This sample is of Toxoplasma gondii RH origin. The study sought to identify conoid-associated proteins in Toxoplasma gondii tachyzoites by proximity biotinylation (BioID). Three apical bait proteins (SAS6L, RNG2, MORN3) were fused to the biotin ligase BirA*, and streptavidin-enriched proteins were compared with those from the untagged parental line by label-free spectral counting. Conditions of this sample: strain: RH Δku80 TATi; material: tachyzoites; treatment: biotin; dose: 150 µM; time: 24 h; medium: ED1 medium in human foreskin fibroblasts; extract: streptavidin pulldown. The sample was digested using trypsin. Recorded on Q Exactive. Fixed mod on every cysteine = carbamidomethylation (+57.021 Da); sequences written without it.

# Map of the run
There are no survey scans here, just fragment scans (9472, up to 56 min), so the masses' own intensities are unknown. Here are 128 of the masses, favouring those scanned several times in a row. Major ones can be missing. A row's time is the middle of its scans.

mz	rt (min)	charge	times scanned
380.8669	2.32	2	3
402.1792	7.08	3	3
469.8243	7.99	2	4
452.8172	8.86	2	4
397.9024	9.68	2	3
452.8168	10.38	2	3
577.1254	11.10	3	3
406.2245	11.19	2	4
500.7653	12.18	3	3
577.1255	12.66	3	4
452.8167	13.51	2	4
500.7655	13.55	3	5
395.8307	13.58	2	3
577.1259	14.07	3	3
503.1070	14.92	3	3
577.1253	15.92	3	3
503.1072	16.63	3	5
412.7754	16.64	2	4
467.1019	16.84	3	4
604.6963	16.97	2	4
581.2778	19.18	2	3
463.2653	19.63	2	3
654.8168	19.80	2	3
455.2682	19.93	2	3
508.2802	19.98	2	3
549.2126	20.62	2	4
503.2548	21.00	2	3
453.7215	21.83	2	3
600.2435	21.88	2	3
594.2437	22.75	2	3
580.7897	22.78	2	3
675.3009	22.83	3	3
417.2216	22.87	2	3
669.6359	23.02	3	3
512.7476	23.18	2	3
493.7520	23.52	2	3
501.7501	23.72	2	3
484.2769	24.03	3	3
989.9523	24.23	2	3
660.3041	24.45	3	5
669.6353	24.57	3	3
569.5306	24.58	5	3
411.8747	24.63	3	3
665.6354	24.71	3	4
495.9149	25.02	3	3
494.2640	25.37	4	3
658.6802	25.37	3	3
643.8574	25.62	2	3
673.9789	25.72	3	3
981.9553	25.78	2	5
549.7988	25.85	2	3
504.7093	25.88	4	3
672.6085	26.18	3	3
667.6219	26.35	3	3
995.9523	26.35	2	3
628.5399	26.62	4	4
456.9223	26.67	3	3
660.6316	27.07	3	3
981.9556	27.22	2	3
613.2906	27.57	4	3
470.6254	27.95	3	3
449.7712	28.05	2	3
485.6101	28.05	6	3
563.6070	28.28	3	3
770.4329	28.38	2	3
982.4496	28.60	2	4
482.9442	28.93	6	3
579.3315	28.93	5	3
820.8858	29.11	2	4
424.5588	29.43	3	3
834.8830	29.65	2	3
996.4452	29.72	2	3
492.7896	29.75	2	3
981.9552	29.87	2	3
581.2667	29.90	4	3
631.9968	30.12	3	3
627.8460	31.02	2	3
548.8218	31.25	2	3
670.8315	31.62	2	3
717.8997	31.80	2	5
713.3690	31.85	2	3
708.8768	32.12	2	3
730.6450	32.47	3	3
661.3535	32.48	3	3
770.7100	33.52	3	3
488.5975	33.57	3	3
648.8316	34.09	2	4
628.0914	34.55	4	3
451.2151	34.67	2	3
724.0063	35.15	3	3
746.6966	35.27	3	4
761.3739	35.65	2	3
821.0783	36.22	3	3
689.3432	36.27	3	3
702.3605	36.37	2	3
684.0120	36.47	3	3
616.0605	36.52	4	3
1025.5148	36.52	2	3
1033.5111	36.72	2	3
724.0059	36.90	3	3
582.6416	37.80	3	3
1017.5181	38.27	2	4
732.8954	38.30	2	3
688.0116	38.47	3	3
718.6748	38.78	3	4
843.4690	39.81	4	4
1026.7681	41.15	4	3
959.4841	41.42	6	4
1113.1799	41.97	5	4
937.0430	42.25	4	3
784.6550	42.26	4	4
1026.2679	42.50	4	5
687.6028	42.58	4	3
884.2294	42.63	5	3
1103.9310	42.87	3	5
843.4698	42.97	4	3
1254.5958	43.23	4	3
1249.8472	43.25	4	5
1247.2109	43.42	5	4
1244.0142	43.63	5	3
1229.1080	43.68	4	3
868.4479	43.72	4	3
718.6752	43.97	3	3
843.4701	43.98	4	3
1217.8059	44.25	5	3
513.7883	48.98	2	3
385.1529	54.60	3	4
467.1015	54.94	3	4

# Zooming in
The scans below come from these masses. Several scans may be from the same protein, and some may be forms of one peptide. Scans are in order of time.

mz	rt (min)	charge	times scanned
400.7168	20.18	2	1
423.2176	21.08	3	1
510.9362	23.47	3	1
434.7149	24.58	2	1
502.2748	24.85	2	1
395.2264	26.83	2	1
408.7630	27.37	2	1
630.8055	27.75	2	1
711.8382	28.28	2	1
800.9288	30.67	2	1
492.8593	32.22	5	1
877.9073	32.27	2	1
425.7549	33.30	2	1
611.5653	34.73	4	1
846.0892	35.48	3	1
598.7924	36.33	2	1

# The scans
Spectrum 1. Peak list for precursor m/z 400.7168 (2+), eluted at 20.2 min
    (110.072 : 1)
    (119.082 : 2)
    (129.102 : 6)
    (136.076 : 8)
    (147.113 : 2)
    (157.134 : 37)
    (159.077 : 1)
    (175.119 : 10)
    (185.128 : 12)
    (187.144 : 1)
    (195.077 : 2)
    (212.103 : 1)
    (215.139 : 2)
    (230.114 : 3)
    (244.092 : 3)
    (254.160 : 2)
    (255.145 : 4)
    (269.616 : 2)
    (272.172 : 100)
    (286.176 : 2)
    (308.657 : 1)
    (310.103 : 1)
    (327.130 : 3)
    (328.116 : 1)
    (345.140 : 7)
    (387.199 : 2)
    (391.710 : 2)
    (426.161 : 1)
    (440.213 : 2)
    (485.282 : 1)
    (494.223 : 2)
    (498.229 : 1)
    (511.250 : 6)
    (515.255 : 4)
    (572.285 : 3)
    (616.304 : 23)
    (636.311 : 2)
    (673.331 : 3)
Interpreted peaks: y2 = 272.172, a2 = 157.134, y5 = 616.304, b2 = 185.128, y1 = 175.119, internal-TQD = 345.140, b5-18 = 511.250, y4 = 515.255, y2-17 = 255.145, internal-TQ = 230.114, internal-QD = 244.092, internal-TQD-18 = 327.130, parent-18^2 = 391.710, y3 = 387.199, y2-18 = 254.160, b3 = 286.176, internal-LT = 215.139, internal-LT-28 = 187.144, internal-TQ-18 = 212.103, y5^2 = 308.657, y4-17 = 498.229
Potential peptides:
1) ALTQDPR, 0.99
Source protein: CCT-theta (BN1205_035610, A0A125YSE3)

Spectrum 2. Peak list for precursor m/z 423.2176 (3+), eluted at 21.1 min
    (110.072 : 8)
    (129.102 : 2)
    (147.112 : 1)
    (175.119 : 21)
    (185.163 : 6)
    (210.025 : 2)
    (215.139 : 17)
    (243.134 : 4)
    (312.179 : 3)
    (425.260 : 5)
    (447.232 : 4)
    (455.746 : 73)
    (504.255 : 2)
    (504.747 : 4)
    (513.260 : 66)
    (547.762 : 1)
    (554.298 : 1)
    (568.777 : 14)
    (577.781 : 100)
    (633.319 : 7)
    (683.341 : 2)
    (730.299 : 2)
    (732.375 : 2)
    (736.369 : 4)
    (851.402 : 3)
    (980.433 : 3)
Interpreted peaks: y9^2 = 577.781, y7^2 = 455.746, y8^2 = 513.260, y1 = 175.119, a2 = 215.139, y9-18^2 = 568.777, Imm-H = 110.072, y3 = 425.260, b2 = 243.134, y7-17^2 = 447.232, y8-17^2 = 504.747, y2 = 312.179, y8-18^2 = 504.255, y5 = 683.341
Potential peptides:
1) IEDAREELHR, 0.99
Source protein: ADP-ribosylation factor (BN1205_055320, V5B319)

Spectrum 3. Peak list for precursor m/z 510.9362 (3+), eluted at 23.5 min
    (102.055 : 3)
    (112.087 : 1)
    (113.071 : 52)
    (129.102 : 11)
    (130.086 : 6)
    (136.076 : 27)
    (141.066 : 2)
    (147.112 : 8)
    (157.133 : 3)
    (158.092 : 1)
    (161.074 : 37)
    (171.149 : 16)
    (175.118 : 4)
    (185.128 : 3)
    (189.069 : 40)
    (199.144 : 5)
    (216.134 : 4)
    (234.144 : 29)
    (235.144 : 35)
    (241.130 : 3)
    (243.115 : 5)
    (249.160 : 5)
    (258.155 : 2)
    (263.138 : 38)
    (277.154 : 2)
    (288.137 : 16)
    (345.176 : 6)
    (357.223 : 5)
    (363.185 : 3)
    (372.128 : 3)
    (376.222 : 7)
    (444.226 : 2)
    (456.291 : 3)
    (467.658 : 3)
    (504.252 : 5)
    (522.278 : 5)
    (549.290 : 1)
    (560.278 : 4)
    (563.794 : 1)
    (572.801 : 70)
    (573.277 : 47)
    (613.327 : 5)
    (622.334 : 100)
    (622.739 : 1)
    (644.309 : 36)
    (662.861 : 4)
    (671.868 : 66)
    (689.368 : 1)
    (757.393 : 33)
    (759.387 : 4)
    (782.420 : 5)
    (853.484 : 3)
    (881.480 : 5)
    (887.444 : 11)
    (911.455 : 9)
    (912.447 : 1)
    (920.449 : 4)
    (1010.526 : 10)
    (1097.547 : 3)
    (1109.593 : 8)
Interpreted peaks: y12^2 = 622.334, y11^2 = 572.801, y13^2 = 671.868, b2 = 189.069, a2 = 161.074, y2 = 234.144, internal-VV-28 = 171.149, b3 = 288.137, y9 = 887.444, y1-18 = 129.102, y1 = 147.112, y1-17 = 130.086, y3-18 = 345.176, internal-VV = 199.144, y12-18^2 = 613.327, internal-VTR = 357.223, y10^2 = 522.278, y2-18 = 216.134, y13-18^2 = 662.861, y3 = 363.185, internal-VVTR = 456.291, Imm-E = 102.055, internal-TR = 258.155, y9^2 = 444.226, Imm-R-17 = 112.087, y5 = 549.290, y11-18^2 = 563.794
Potential peptides:
1) GMVVTRPPSGSVESK, 0.99
Source protein: CCT-theta (BN1205_035610, A0A125YSE3)

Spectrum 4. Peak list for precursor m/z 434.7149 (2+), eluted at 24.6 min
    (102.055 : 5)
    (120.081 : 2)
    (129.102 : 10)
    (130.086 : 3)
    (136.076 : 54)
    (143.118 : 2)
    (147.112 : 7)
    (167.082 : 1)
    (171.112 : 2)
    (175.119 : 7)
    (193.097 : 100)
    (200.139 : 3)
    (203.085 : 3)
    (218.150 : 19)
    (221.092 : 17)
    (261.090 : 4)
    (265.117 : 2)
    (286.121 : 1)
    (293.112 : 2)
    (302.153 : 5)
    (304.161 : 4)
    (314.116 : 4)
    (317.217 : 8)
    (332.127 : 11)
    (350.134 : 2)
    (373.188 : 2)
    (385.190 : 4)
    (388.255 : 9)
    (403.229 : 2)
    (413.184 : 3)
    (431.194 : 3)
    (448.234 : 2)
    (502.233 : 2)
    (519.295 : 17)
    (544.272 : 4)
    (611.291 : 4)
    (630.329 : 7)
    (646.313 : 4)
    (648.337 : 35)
Interpreted peaks: a2 = 193.097, Imm-Y = 136.076, y6 = 648.337, y2 = 218.150, b2 = 221.092, y5 = 519.295, b3-18 = 332.127, y1-18 = 129.102, y4 = 388.255, y3 = 317.217, y6-18 = 630.329, y1 = 147.112, internal-MAV = 302.153, Imm-E = 102.055, internal-EM = 261.090, y2-18 = 200.139, y1-17 = 130.086, internal-EMAV = 431.194, internal-MA = 203.085, b3 = 350.134, internal-YE-28 = 265.117, internal-AV-28 = 143.118, internal-YE = 293.112, internal-MAVA = 373.188, internal-AV = 171.112
Potential peptides:
1) GYEMAVAK, 0.99
Source protein: CCT-theta (BN1205_035610, A0A125YSE3)

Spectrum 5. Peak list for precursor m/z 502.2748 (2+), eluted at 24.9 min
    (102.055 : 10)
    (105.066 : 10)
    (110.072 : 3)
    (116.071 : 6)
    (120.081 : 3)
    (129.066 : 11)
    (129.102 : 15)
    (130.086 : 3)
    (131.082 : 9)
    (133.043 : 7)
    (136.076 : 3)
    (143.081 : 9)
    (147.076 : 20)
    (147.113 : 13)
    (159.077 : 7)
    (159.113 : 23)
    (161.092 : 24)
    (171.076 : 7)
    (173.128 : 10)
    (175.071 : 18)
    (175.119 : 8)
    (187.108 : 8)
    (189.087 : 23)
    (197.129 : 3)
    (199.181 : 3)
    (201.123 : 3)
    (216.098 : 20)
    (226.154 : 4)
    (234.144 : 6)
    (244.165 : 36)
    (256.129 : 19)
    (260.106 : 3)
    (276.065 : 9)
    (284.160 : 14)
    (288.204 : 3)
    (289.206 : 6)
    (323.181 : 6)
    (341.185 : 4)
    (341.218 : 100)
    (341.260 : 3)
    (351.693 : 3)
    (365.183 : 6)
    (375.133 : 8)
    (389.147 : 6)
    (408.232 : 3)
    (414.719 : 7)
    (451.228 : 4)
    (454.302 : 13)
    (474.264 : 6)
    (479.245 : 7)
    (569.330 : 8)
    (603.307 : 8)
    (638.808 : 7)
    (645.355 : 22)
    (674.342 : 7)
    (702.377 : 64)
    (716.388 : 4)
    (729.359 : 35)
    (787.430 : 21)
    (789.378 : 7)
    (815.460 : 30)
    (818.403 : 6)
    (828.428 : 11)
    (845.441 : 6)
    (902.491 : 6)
Interpreted peaks: y7 = 702.377, y8 = 815.460, a2 = 161.092, b2 = 189.087, y6 = 645.355, y1-18 = 129.102, b3-18 = 284.160, y1 = 147.113, b2-18 = 171.076, y9 = 902.491, y6^2 = 323.181, y2 = 234.144, b4-18 = 341.185, y8^2 = 408.232, y7^2 = 351.693, y1-17 = 130.086
Potential peptides:
1) TSLGPNSLSK, 0.99
Source protein: CCT-theta (BN1205_035610, A0A125YSE3)
Likely co-fragmented peptide: SSVCDIPPK, 2+, precursor 501.75. Ions: b2 = 175.071, y2 = 244.165, y3 = 341.218, y4 = 454.302, y5 = 569.330, y6 = 729.359, y7 = 828.428

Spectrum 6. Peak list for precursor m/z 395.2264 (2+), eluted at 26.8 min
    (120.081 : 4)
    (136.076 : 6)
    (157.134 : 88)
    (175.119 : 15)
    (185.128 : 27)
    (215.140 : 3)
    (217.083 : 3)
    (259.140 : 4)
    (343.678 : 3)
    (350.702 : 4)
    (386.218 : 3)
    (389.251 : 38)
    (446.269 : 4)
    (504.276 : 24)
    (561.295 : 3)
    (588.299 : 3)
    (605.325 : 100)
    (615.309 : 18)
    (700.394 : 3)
Interpreted peaks: y5 = 605.325, a2 = 157.134, y3 = 389.251, b2 = 185.128, y4 = 504.276, y1 = 175.119, y2-17 = 259.140, y6-18^2 = 350.702, internal-TD = 217.083, y6-18 = 700.394, y5-17 = 588.299, internal-LT = 215.140, parent-18^2 = 386.218
Potential peptides:
1) ALTDLTR, 0.98
Source protein: CCT-theta (BN1205_035610, A0A125YSE3)

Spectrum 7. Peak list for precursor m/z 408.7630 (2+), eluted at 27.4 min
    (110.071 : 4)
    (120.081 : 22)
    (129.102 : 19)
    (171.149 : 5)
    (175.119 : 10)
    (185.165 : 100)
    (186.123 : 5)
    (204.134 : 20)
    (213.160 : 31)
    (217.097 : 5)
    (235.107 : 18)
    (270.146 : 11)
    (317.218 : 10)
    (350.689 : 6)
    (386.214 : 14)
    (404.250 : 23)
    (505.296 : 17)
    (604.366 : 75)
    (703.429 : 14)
Interpreted peaks: a2 = 185.165, y6 = 604.366, b2 = 213.160, y4 = 404.250, y2 = 204.134, y1-18 = 129.102, y5 = 505.296, y7 = 703.429, y3 = 317.218, y2-18 = 186.123
Potential peptides:
1) LVVTSLGK, 0.99
Source protein: CCT-theta (BN1205_035610, A0A125YSE3)

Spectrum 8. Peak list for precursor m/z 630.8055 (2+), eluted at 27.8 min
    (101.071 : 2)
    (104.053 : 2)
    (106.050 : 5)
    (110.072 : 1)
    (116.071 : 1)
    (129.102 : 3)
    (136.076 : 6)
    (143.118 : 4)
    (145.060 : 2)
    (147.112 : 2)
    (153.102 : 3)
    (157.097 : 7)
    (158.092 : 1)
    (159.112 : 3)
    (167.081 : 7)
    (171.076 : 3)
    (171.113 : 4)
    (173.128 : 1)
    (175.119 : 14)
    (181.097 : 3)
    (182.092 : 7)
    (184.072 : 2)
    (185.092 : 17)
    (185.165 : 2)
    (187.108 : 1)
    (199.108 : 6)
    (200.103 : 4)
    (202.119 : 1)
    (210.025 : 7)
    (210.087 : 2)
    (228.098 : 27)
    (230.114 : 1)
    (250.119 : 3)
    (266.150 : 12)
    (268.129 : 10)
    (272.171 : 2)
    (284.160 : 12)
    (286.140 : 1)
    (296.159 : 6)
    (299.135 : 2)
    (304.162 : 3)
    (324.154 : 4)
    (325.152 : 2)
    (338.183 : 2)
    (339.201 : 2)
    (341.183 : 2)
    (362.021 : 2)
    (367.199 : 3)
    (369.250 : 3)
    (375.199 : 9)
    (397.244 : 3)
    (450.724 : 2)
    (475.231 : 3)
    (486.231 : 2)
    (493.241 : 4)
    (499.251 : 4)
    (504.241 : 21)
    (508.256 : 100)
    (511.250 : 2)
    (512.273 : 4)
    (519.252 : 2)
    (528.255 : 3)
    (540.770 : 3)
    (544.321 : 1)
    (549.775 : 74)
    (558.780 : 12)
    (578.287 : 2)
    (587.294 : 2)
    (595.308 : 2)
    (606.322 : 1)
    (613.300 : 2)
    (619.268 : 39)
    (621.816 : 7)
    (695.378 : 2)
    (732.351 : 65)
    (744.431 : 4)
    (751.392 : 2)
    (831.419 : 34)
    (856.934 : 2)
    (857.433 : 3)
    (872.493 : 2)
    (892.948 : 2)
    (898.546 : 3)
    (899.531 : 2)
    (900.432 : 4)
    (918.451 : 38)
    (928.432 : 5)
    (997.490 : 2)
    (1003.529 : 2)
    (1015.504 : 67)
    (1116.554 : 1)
Interpreted peaks: y9^2 = 508.256, y10-18^2 = 549.775, y9 = 1015.504, y6 = 732.351, y5 = 619.268, y8 = 918.451, y7 = 831.419, b3-18 = 228.098, y4 = 504.241, internal-PS = 185.092, y1 = 175.119, internal-PSV-18 = 266.150, y10^2 = 558.780, internal-PSV = 284.160, internal-STP-18 = 268.129, y3 = 375.199, internal-PS-28 = 157.097, internal-PS-18 = 167.081, internal-TP = 199.108, internal-TP-28 = 171.113, internal-PSVLD = 512.273, y9-18^2 = 499.251, internal-TP-18 = 181.097, y2 = 304.162, internal-PSVL = 397.244, internal-SV-28 = 159.112, y9-18 = 997.490, y8-18^2 = 450.724, b2 = 145.060, b6-18 = 511.250, b4-18 = 325.152, y4-18 = 486.231, y1-17 = 158.092, internal-STP = 286.140, y10 = 1116.554, internal-SV = 187.108
Potential peptides:
1) GSTPSVLDEAER, 0.99
Source protein: CCT-theta (BN1205_035610, A0A125YSE3)

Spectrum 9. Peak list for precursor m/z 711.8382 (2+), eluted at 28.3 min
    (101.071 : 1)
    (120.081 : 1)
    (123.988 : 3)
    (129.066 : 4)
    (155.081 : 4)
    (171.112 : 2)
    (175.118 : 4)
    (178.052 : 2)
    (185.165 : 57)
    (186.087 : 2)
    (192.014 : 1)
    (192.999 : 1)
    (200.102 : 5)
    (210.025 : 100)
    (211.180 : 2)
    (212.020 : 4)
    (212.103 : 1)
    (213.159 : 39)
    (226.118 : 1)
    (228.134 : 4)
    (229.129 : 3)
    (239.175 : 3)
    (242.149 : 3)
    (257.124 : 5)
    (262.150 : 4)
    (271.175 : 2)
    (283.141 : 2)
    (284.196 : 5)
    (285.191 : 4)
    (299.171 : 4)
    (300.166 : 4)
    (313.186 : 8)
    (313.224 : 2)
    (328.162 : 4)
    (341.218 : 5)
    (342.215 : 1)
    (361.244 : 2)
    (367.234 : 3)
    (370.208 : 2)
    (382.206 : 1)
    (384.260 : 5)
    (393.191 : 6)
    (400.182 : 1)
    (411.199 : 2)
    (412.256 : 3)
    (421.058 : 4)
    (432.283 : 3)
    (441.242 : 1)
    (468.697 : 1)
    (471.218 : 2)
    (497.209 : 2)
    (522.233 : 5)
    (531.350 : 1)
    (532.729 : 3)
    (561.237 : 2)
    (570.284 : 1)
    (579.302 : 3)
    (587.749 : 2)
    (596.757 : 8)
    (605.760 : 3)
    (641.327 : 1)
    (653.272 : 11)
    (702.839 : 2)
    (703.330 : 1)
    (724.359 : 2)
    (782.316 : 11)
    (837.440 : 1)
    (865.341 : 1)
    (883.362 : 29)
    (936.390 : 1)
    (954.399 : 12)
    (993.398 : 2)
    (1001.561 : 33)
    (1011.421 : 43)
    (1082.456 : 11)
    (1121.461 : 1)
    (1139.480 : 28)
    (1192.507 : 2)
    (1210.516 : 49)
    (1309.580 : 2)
Interpreted peaks: a2 = 185.165, y12 = 1210.516, y9 = 1011.421, b2 = 213.159, y7 = 883.362, y11 = 1139.480, y8 = 954.399, y6 = 782.316, y5 = 653.272, y10 = 1082.456, y12-18^2 = 596.757, y3 = 393.191, y4 = 522.233, internal-AGAG = 257.124, b4 = 341.218, internal-AGA = 200.102, b3 = 284.196, a5 = 384.260, internal-VAGA = 299.171, internal-AG = 129.066, y2 = 262.150, internal-VAG = 228.134, y1 = 175.118, y12^2 = 605.760, b5 = 412.256, y10-18^2 = 532.729, y11-18^2 = 561.237, y9-18^2 = 497.209, y12-18 = 1192.507, internal-GAG = 186.087, internal-VA = 171.112, parent-18^2 = 702.839, a4 = 313.224, y13 = 1309.580, internal-AG-28 = 101.071, y8-18 = 936.390, y11-18 = 1121.461, parent-17^2 = 703.330, y8-18^2 = 468.697
Potential peptides:
1) LVAGAGATEMEMSR, 0.99
Source protein: CCT-theta (BN1205_035610, A0A125YSE3)

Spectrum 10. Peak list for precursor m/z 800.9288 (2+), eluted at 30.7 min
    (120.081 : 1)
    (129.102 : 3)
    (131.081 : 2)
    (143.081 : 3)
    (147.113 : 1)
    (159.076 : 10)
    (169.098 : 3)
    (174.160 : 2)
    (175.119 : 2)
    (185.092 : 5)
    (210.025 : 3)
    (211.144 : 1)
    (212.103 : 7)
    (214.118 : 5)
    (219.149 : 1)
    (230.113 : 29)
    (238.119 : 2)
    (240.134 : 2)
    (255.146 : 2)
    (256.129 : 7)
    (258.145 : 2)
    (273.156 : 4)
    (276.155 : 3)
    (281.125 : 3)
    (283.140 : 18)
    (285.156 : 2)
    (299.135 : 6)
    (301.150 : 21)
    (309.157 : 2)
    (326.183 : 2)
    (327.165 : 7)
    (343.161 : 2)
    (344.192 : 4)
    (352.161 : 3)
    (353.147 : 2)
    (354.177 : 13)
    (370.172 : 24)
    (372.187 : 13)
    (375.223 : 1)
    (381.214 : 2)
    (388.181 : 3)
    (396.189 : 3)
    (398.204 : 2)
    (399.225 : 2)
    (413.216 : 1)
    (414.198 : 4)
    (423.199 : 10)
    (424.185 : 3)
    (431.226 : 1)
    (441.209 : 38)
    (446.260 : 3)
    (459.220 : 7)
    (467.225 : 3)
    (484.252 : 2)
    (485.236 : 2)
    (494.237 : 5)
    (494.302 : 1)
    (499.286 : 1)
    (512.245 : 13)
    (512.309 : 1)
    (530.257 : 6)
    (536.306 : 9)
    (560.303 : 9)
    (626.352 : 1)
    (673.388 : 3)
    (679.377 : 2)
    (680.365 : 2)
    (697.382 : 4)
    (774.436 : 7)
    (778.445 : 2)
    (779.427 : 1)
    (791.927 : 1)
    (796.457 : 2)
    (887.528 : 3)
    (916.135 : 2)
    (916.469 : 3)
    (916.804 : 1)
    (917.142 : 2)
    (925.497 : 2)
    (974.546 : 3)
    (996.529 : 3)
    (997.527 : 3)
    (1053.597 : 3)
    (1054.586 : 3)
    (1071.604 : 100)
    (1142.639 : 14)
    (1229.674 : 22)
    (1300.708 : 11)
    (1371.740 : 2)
Interpreted peaks: y10 = 1071.604, b6-18 = 441.209, b3 = 230.113, y12 = 1229.674, b4 = 301.150, b4-18 = 283.140, y11 = 1142.639, b5 = 372.187, b5-18 = 354.177, b7-18 = 512.245, y13 = 1300.708, b2 = 159.076, y10^2 = 536.306, y5 = 560.303, b6 = 459.220, internal-ASAP = 327.165, y7 = 774.436, b3-18 = 212.103, internal-SAP = 256.129, b7 = 530.257, internal-PS = 185.092, internal-AAA = 214.118, a4 = 273.156, a5 = 344.192, internal-NAVE = 414.198, internal-AP = 169.098, y6 = 673.388, y9 = 974.546, y10-17 = 1054.586, internal-AA = 143.081, y2 = 276.155, y10-18 = 1053.597, y4 = 446.260, y1-18 = 129.102, y2-18 = 258.145, internal-NAV = 285.156, a2 = 131.081, internal-PSLT = 399.225, y14 = 1371.740, internal-SAP-18 = 238.119, internal-SAPS = 343.161, a6 = 431.226, parent-18^2 = 791.927, y1 = 147.113, internal-PSLTIN = 626.352, y3 = 375.223, internal-PSLTI = 512.309
Potential peptides:
1) SAAAASAPSLTINAVEK, 0.99
Source protein: CCT-theta (BN1205_035610, A0A125YSE3)

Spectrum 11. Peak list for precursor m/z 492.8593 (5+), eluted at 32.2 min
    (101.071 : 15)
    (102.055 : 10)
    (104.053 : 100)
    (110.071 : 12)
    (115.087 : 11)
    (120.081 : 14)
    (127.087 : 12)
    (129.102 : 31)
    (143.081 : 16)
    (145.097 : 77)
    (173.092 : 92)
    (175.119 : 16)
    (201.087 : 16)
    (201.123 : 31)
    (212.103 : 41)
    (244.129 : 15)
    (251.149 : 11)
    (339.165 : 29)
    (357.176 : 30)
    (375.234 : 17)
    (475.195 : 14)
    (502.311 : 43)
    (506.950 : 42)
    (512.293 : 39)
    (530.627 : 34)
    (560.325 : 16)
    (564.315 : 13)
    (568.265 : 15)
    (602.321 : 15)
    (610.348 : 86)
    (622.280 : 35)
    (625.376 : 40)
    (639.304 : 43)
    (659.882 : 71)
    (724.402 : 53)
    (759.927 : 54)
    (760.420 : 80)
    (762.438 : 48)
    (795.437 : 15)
Interpreted peaks: Imm-M = 104.053, internal-TA = 173.092, y10^2 = 610.348, internal-TA-28 = 145.097, y11^2 = 659.882, y13^2 = 759.927, y12^2 = 724.402, y6 = 762.438, y8^2 = 502.311, b6 = 639.304, y13^3 = 506.950, internal-PN = 212.103, y5 = 625.376, y4 = 512.293, b6-17 = 622.280, y14^3 = 530.627, internal-VT = 201.123, b3 = 357.176, b3-18 = 339.165, y3 = 375.234, y1 = 175.119, internal-AE = 201.087, internal-AA = 143.081, b5 = 568.265, internal-DK = 244.129, a1 = 101.071, y14^2 = 795.437, y15^3 = 564.315, Imm-H = 110.071, internal-LH = 251.149, internal-AA-28 = 115.087, Imm-E = 102.055
Potential peptides:
1) QDLPNAMTAAEVTDKLHLHSIR, 0.99
Source protein: ADP-ribosylation factor (BN1205_055320, V5B319)

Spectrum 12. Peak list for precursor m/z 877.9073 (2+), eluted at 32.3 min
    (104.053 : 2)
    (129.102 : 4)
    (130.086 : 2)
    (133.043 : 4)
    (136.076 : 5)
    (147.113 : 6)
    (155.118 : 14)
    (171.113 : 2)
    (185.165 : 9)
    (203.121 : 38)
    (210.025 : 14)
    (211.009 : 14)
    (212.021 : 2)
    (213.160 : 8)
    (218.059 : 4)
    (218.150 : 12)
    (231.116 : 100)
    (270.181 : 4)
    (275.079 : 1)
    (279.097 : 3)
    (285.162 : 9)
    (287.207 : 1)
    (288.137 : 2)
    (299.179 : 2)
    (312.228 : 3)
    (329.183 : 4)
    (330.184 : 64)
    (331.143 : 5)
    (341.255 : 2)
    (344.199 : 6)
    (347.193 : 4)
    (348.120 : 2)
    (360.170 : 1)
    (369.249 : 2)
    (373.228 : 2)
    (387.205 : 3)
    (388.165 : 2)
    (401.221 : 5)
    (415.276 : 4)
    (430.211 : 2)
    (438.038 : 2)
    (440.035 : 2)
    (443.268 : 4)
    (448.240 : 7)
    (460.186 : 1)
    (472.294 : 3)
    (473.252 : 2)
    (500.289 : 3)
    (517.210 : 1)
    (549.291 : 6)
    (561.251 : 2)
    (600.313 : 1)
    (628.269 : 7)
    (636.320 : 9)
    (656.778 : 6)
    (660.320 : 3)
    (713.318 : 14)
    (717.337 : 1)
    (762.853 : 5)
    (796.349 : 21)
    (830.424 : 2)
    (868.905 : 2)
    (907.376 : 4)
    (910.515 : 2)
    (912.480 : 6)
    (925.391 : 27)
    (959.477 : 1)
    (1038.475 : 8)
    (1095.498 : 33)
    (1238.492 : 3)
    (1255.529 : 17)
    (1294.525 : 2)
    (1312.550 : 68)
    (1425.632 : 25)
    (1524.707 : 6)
Interpreted peaks: b2 = 231.116, y12 = 1312.550, b3 = 330.184, a2 = 203.121, y10 = 1095.498, y8 = 925.391, y13 = 1425.632, y7 = 796.349, y11 = 1255.529, y13^2 = 713.318, y2 = 218.150, y6 = 636.320, internal-VL-28 = 185.165, y9 = 1038.475, internal-VL = 213.160, y11^2 = 628.269, y4 = 448.240, y12^2 = 656.778, y14 = 1524.707, y1 = 147.113, internal-MVL = 344.199, y5 = 549.291, internal-MVLG = 401.221, y14^2 = 762.853, internal-LGC = 331.143, y3 = 347.193, internal-VLG = 270.181, a4 = 415.276, b4 = 443.268, y1-18 = 129.102, y3-18 = 329.183, Imm-C(cam) = 133.043, internal-GC = 218.059, y8-18 = 907.376, b5 = 500.289, a5 = 472.294, y11-17 = 1238.492, b6 = 660.320, internal-LGCG = 388.165, b8 = 830.424, internal-VLGC = 430.211, parent-18^2 = 868.905, y1-17 = 130.086, internal-LG = 171.113, Imm-M = 104.053, b7 = 717.337, internal-CGLE = 460.186, b9 = 959.477, internal-GCG = 275.079
Potential peptides:
1) VMVLGCGLECSTTEAK, 0.99
Source protein: CCT-theta (BN1205_035610, A0A125YSE3)

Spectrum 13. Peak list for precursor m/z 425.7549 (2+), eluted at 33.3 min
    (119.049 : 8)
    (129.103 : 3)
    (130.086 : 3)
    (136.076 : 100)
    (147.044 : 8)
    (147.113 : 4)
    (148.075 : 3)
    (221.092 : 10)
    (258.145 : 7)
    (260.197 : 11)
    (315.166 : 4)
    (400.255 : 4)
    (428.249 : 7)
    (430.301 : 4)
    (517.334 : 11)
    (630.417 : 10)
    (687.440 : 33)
Interpreted peaks: Imm-Y = 136.076, y7 = 687.440, y5 = 517.334, y2 = 260.197, y6 = 630.417, b2 = 221.092, internal-GLS = 258.145, y1 = 147.113, y4 = 430.301, internal-GLSG = 315.166, y1-17 = 130.086, y1-18 = 129.103
Potential peptides:
1) YGLSGLLK, 0.99
Source protein: CCT-theta (BN1205_035610, A0A125YSE3)

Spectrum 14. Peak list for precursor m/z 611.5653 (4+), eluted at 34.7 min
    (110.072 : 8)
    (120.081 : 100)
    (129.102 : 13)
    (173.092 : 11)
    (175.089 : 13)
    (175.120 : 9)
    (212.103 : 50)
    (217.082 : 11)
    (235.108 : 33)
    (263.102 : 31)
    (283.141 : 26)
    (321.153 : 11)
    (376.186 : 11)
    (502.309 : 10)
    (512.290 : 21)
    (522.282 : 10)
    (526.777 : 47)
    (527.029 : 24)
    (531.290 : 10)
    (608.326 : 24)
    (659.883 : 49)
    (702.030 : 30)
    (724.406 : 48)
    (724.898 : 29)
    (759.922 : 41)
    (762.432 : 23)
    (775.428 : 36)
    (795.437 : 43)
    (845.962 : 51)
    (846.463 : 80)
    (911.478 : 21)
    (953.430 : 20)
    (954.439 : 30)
Compared with scan 11, this peptide measures about 17.03 Da lighter. The peaks in common include that scan's y1, y4, y6, y8^2, y11^2, y12^2, y13^2 and y14^2.
Interpreted peaks: y15^2 iso1 = 846.463, y15^2 = 845.962, y11^2 = 659.883, y12^2 = 724.406, y19^4 = 526.777, y14^2 = 795.437, y13^2 = 759.922, y19^3 = 702.030, y19^4 iso1 = 527.029, y6 = 762.432, y4 = 512.290, y16^2 = 911.478, y8^2 = 502.309, y1 = 175.120, Imm-H = 110.072
Potential peptides:
1) (pyro)-QDLPNAMTAAEVTDKLHLHSIR, 0.99
Source protein: ADP-ribosylation factor (BN1205_055320, V5B319)

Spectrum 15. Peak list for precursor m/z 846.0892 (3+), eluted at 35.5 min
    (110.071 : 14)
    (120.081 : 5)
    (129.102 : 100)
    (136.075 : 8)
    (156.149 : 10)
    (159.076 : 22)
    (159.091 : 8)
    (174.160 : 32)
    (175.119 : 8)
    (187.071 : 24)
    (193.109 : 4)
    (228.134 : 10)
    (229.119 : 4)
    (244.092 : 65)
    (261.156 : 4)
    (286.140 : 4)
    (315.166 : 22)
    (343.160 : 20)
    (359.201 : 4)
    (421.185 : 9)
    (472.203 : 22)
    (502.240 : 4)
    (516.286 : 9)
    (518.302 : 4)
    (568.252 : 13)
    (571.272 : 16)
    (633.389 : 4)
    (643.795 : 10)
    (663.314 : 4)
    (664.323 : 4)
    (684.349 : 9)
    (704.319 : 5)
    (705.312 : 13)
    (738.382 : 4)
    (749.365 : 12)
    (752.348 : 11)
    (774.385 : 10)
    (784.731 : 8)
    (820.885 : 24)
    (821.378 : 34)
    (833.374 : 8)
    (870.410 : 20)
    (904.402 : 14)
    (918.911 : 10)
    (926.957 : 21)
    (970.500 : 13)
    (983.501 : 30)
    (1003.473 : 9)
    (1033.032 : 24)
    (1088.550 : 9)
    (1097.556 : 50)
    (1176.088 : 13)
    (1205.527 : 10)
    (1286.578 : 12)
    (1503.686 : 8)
Interpreted peaks: y1-18 = 129.102, b3 = 244.092, y20^2 = 1097.556, y18^2 = 983.501, b2 = 187.071, y15^2 = 820.885, y19^2 = 1033.032, a4 = 315.166, a2 = 159.076, b5 = 472.203, y17^2 = 926.957, y16^2 = 870.410, b4 = 343.160, b6 = 571.272, Imm-H = 110.071, y7 = 904.402, y5 = 705.312, y4 = 568.252, y14^2 = 752.348, internal-AGV = 228.134, y10 = 1205.527, b7 = 684.349, y8 = 1003.473, y20-18^2 = 1088.550, y3 = 421.185, y6 = 833.374, y14 = 1503.686, Imm-F = 120.081, internal-GVE = 286.140, y2 = 261.156, y8^2 = 502.240, internal-VE = 229.119
Potential peptides:
1) DAGVEVIIVHGGAISDVAQHFCNK, 0.99
Source protein: CCT-theta (BN1205_035610, A0A125YSE3)

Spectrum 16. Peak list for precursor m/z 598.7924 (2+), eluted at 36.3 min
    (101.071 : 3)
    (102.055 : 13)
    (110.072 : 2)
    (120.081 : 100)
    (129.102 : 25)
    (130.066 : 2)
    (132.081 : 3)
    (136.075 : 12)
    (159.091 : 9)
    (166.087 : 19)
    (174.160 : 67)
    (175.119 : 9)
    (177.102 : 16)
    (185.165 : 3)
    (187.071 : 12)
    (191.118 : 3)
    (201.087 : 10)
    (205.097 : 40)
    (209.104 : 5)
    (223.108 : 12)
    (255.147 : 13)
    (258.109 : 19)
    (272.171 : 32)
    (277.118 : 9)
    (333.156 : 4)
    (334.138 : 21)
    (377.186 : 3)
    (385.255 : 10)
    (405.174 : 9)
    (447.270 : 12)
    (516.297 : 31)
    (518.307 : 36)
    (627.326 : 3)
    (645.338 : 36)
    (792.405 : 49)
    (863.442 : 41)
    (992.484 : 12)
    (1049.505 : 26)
Interpreted peaks: Imm-F = 120.081, y6 = 792.405, y7 = 863.442, b2 = 205.097, y5 = 645.338, y2 = 272.171, y4 = 516.297, y9 = 1049.505, b3 = 334.138, internal-GEA = 258.109, a2 = 177.102, y2-17 = 255.147, Imm-E = 102.055, internal-GE = 187.071, y8 = 992.484, internal-EA = 201.087, y3 = 385.255, b4 = 405.174, y1 = 175.119, internal-FE = 277.118, y5-18 = 627.326
Potential peptides:
1) FGEAFEMIPR, 0.99
Source protein: CCT-theta (BN1205_035610, A0A125YSE3)

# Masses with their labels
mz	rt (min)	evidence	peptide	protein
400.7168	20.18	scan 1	ALTQDPR	CCT-theta (A0A125YSE3)
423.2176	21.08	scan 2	IEDAREELHR	ADP-ribosylation factor (V5B319)
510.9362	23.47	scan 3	GMVVTRPPSGSVESK	CCT-theta (A0A125YSE3)
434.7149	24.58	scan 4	GYEMAVAK	CCT-theta (A0A125YSE3)
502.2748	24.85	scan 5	TSLGPNSLSK	CCT-theta (A0A125YSE3)
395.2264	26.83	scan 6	ALTDLTR	CCT-theta (A0A125YSE3)
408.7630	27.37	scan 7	LVVTSLGK	CCT-theta (A0A125YSE3)
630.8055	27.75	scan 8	GSTPSVLDEAER	CCT-theta (A0A125YSE3)
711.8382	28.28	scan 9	LVAGAGATEMEMSR	CCT-theta (A0A125YSE3)
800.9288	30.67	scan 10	SAAAASAPSLTINAVEK	CCT-theta (A0A125YSE3)
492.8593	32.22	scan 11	QDLPNAMTAAEVTDKLHLHSIR	ADP-ribosylation factor (V5B319)
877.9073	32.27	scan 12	VMVLGCGLECSTTEAK	CCT-theta (A0A125YSE3)
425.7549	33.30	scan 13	YGLSGLLK	CCT-theta (A0A125YSE3)
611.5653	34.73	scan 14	(pyro)-QDLPNAMTAAEVTDKLHLHSIR	ADP-ribosylation factor (V5B319)
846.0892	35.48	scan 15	DAGVEVIIVHGGAISDVAQHFCNK	CCT-theta (A0A125YSE3)
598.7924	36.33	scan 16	FGEAFEMIPR	CCT-theta (A0A125YSE3)

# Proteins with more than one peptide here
- Scans 1, 3, 4, 5, 6, 7, 8, 9, 10, 12, 13, 15 and 16: 13 peptides of CCT-theta (BN1205_035610, A0A125YSE3). These scans cover residues 6-13, 35-59, 128-135, 219-233, 238-253, 284-307, 377-388, 399-419, 439-448 and 491-507 of its 556 residues.
- Scans 2, 11 and 14: 2 peptides of ADP-ribosylation factor (BN1205_055320, V5B319). These scans cover residues 100-109 and 128-149 of its 183 residues.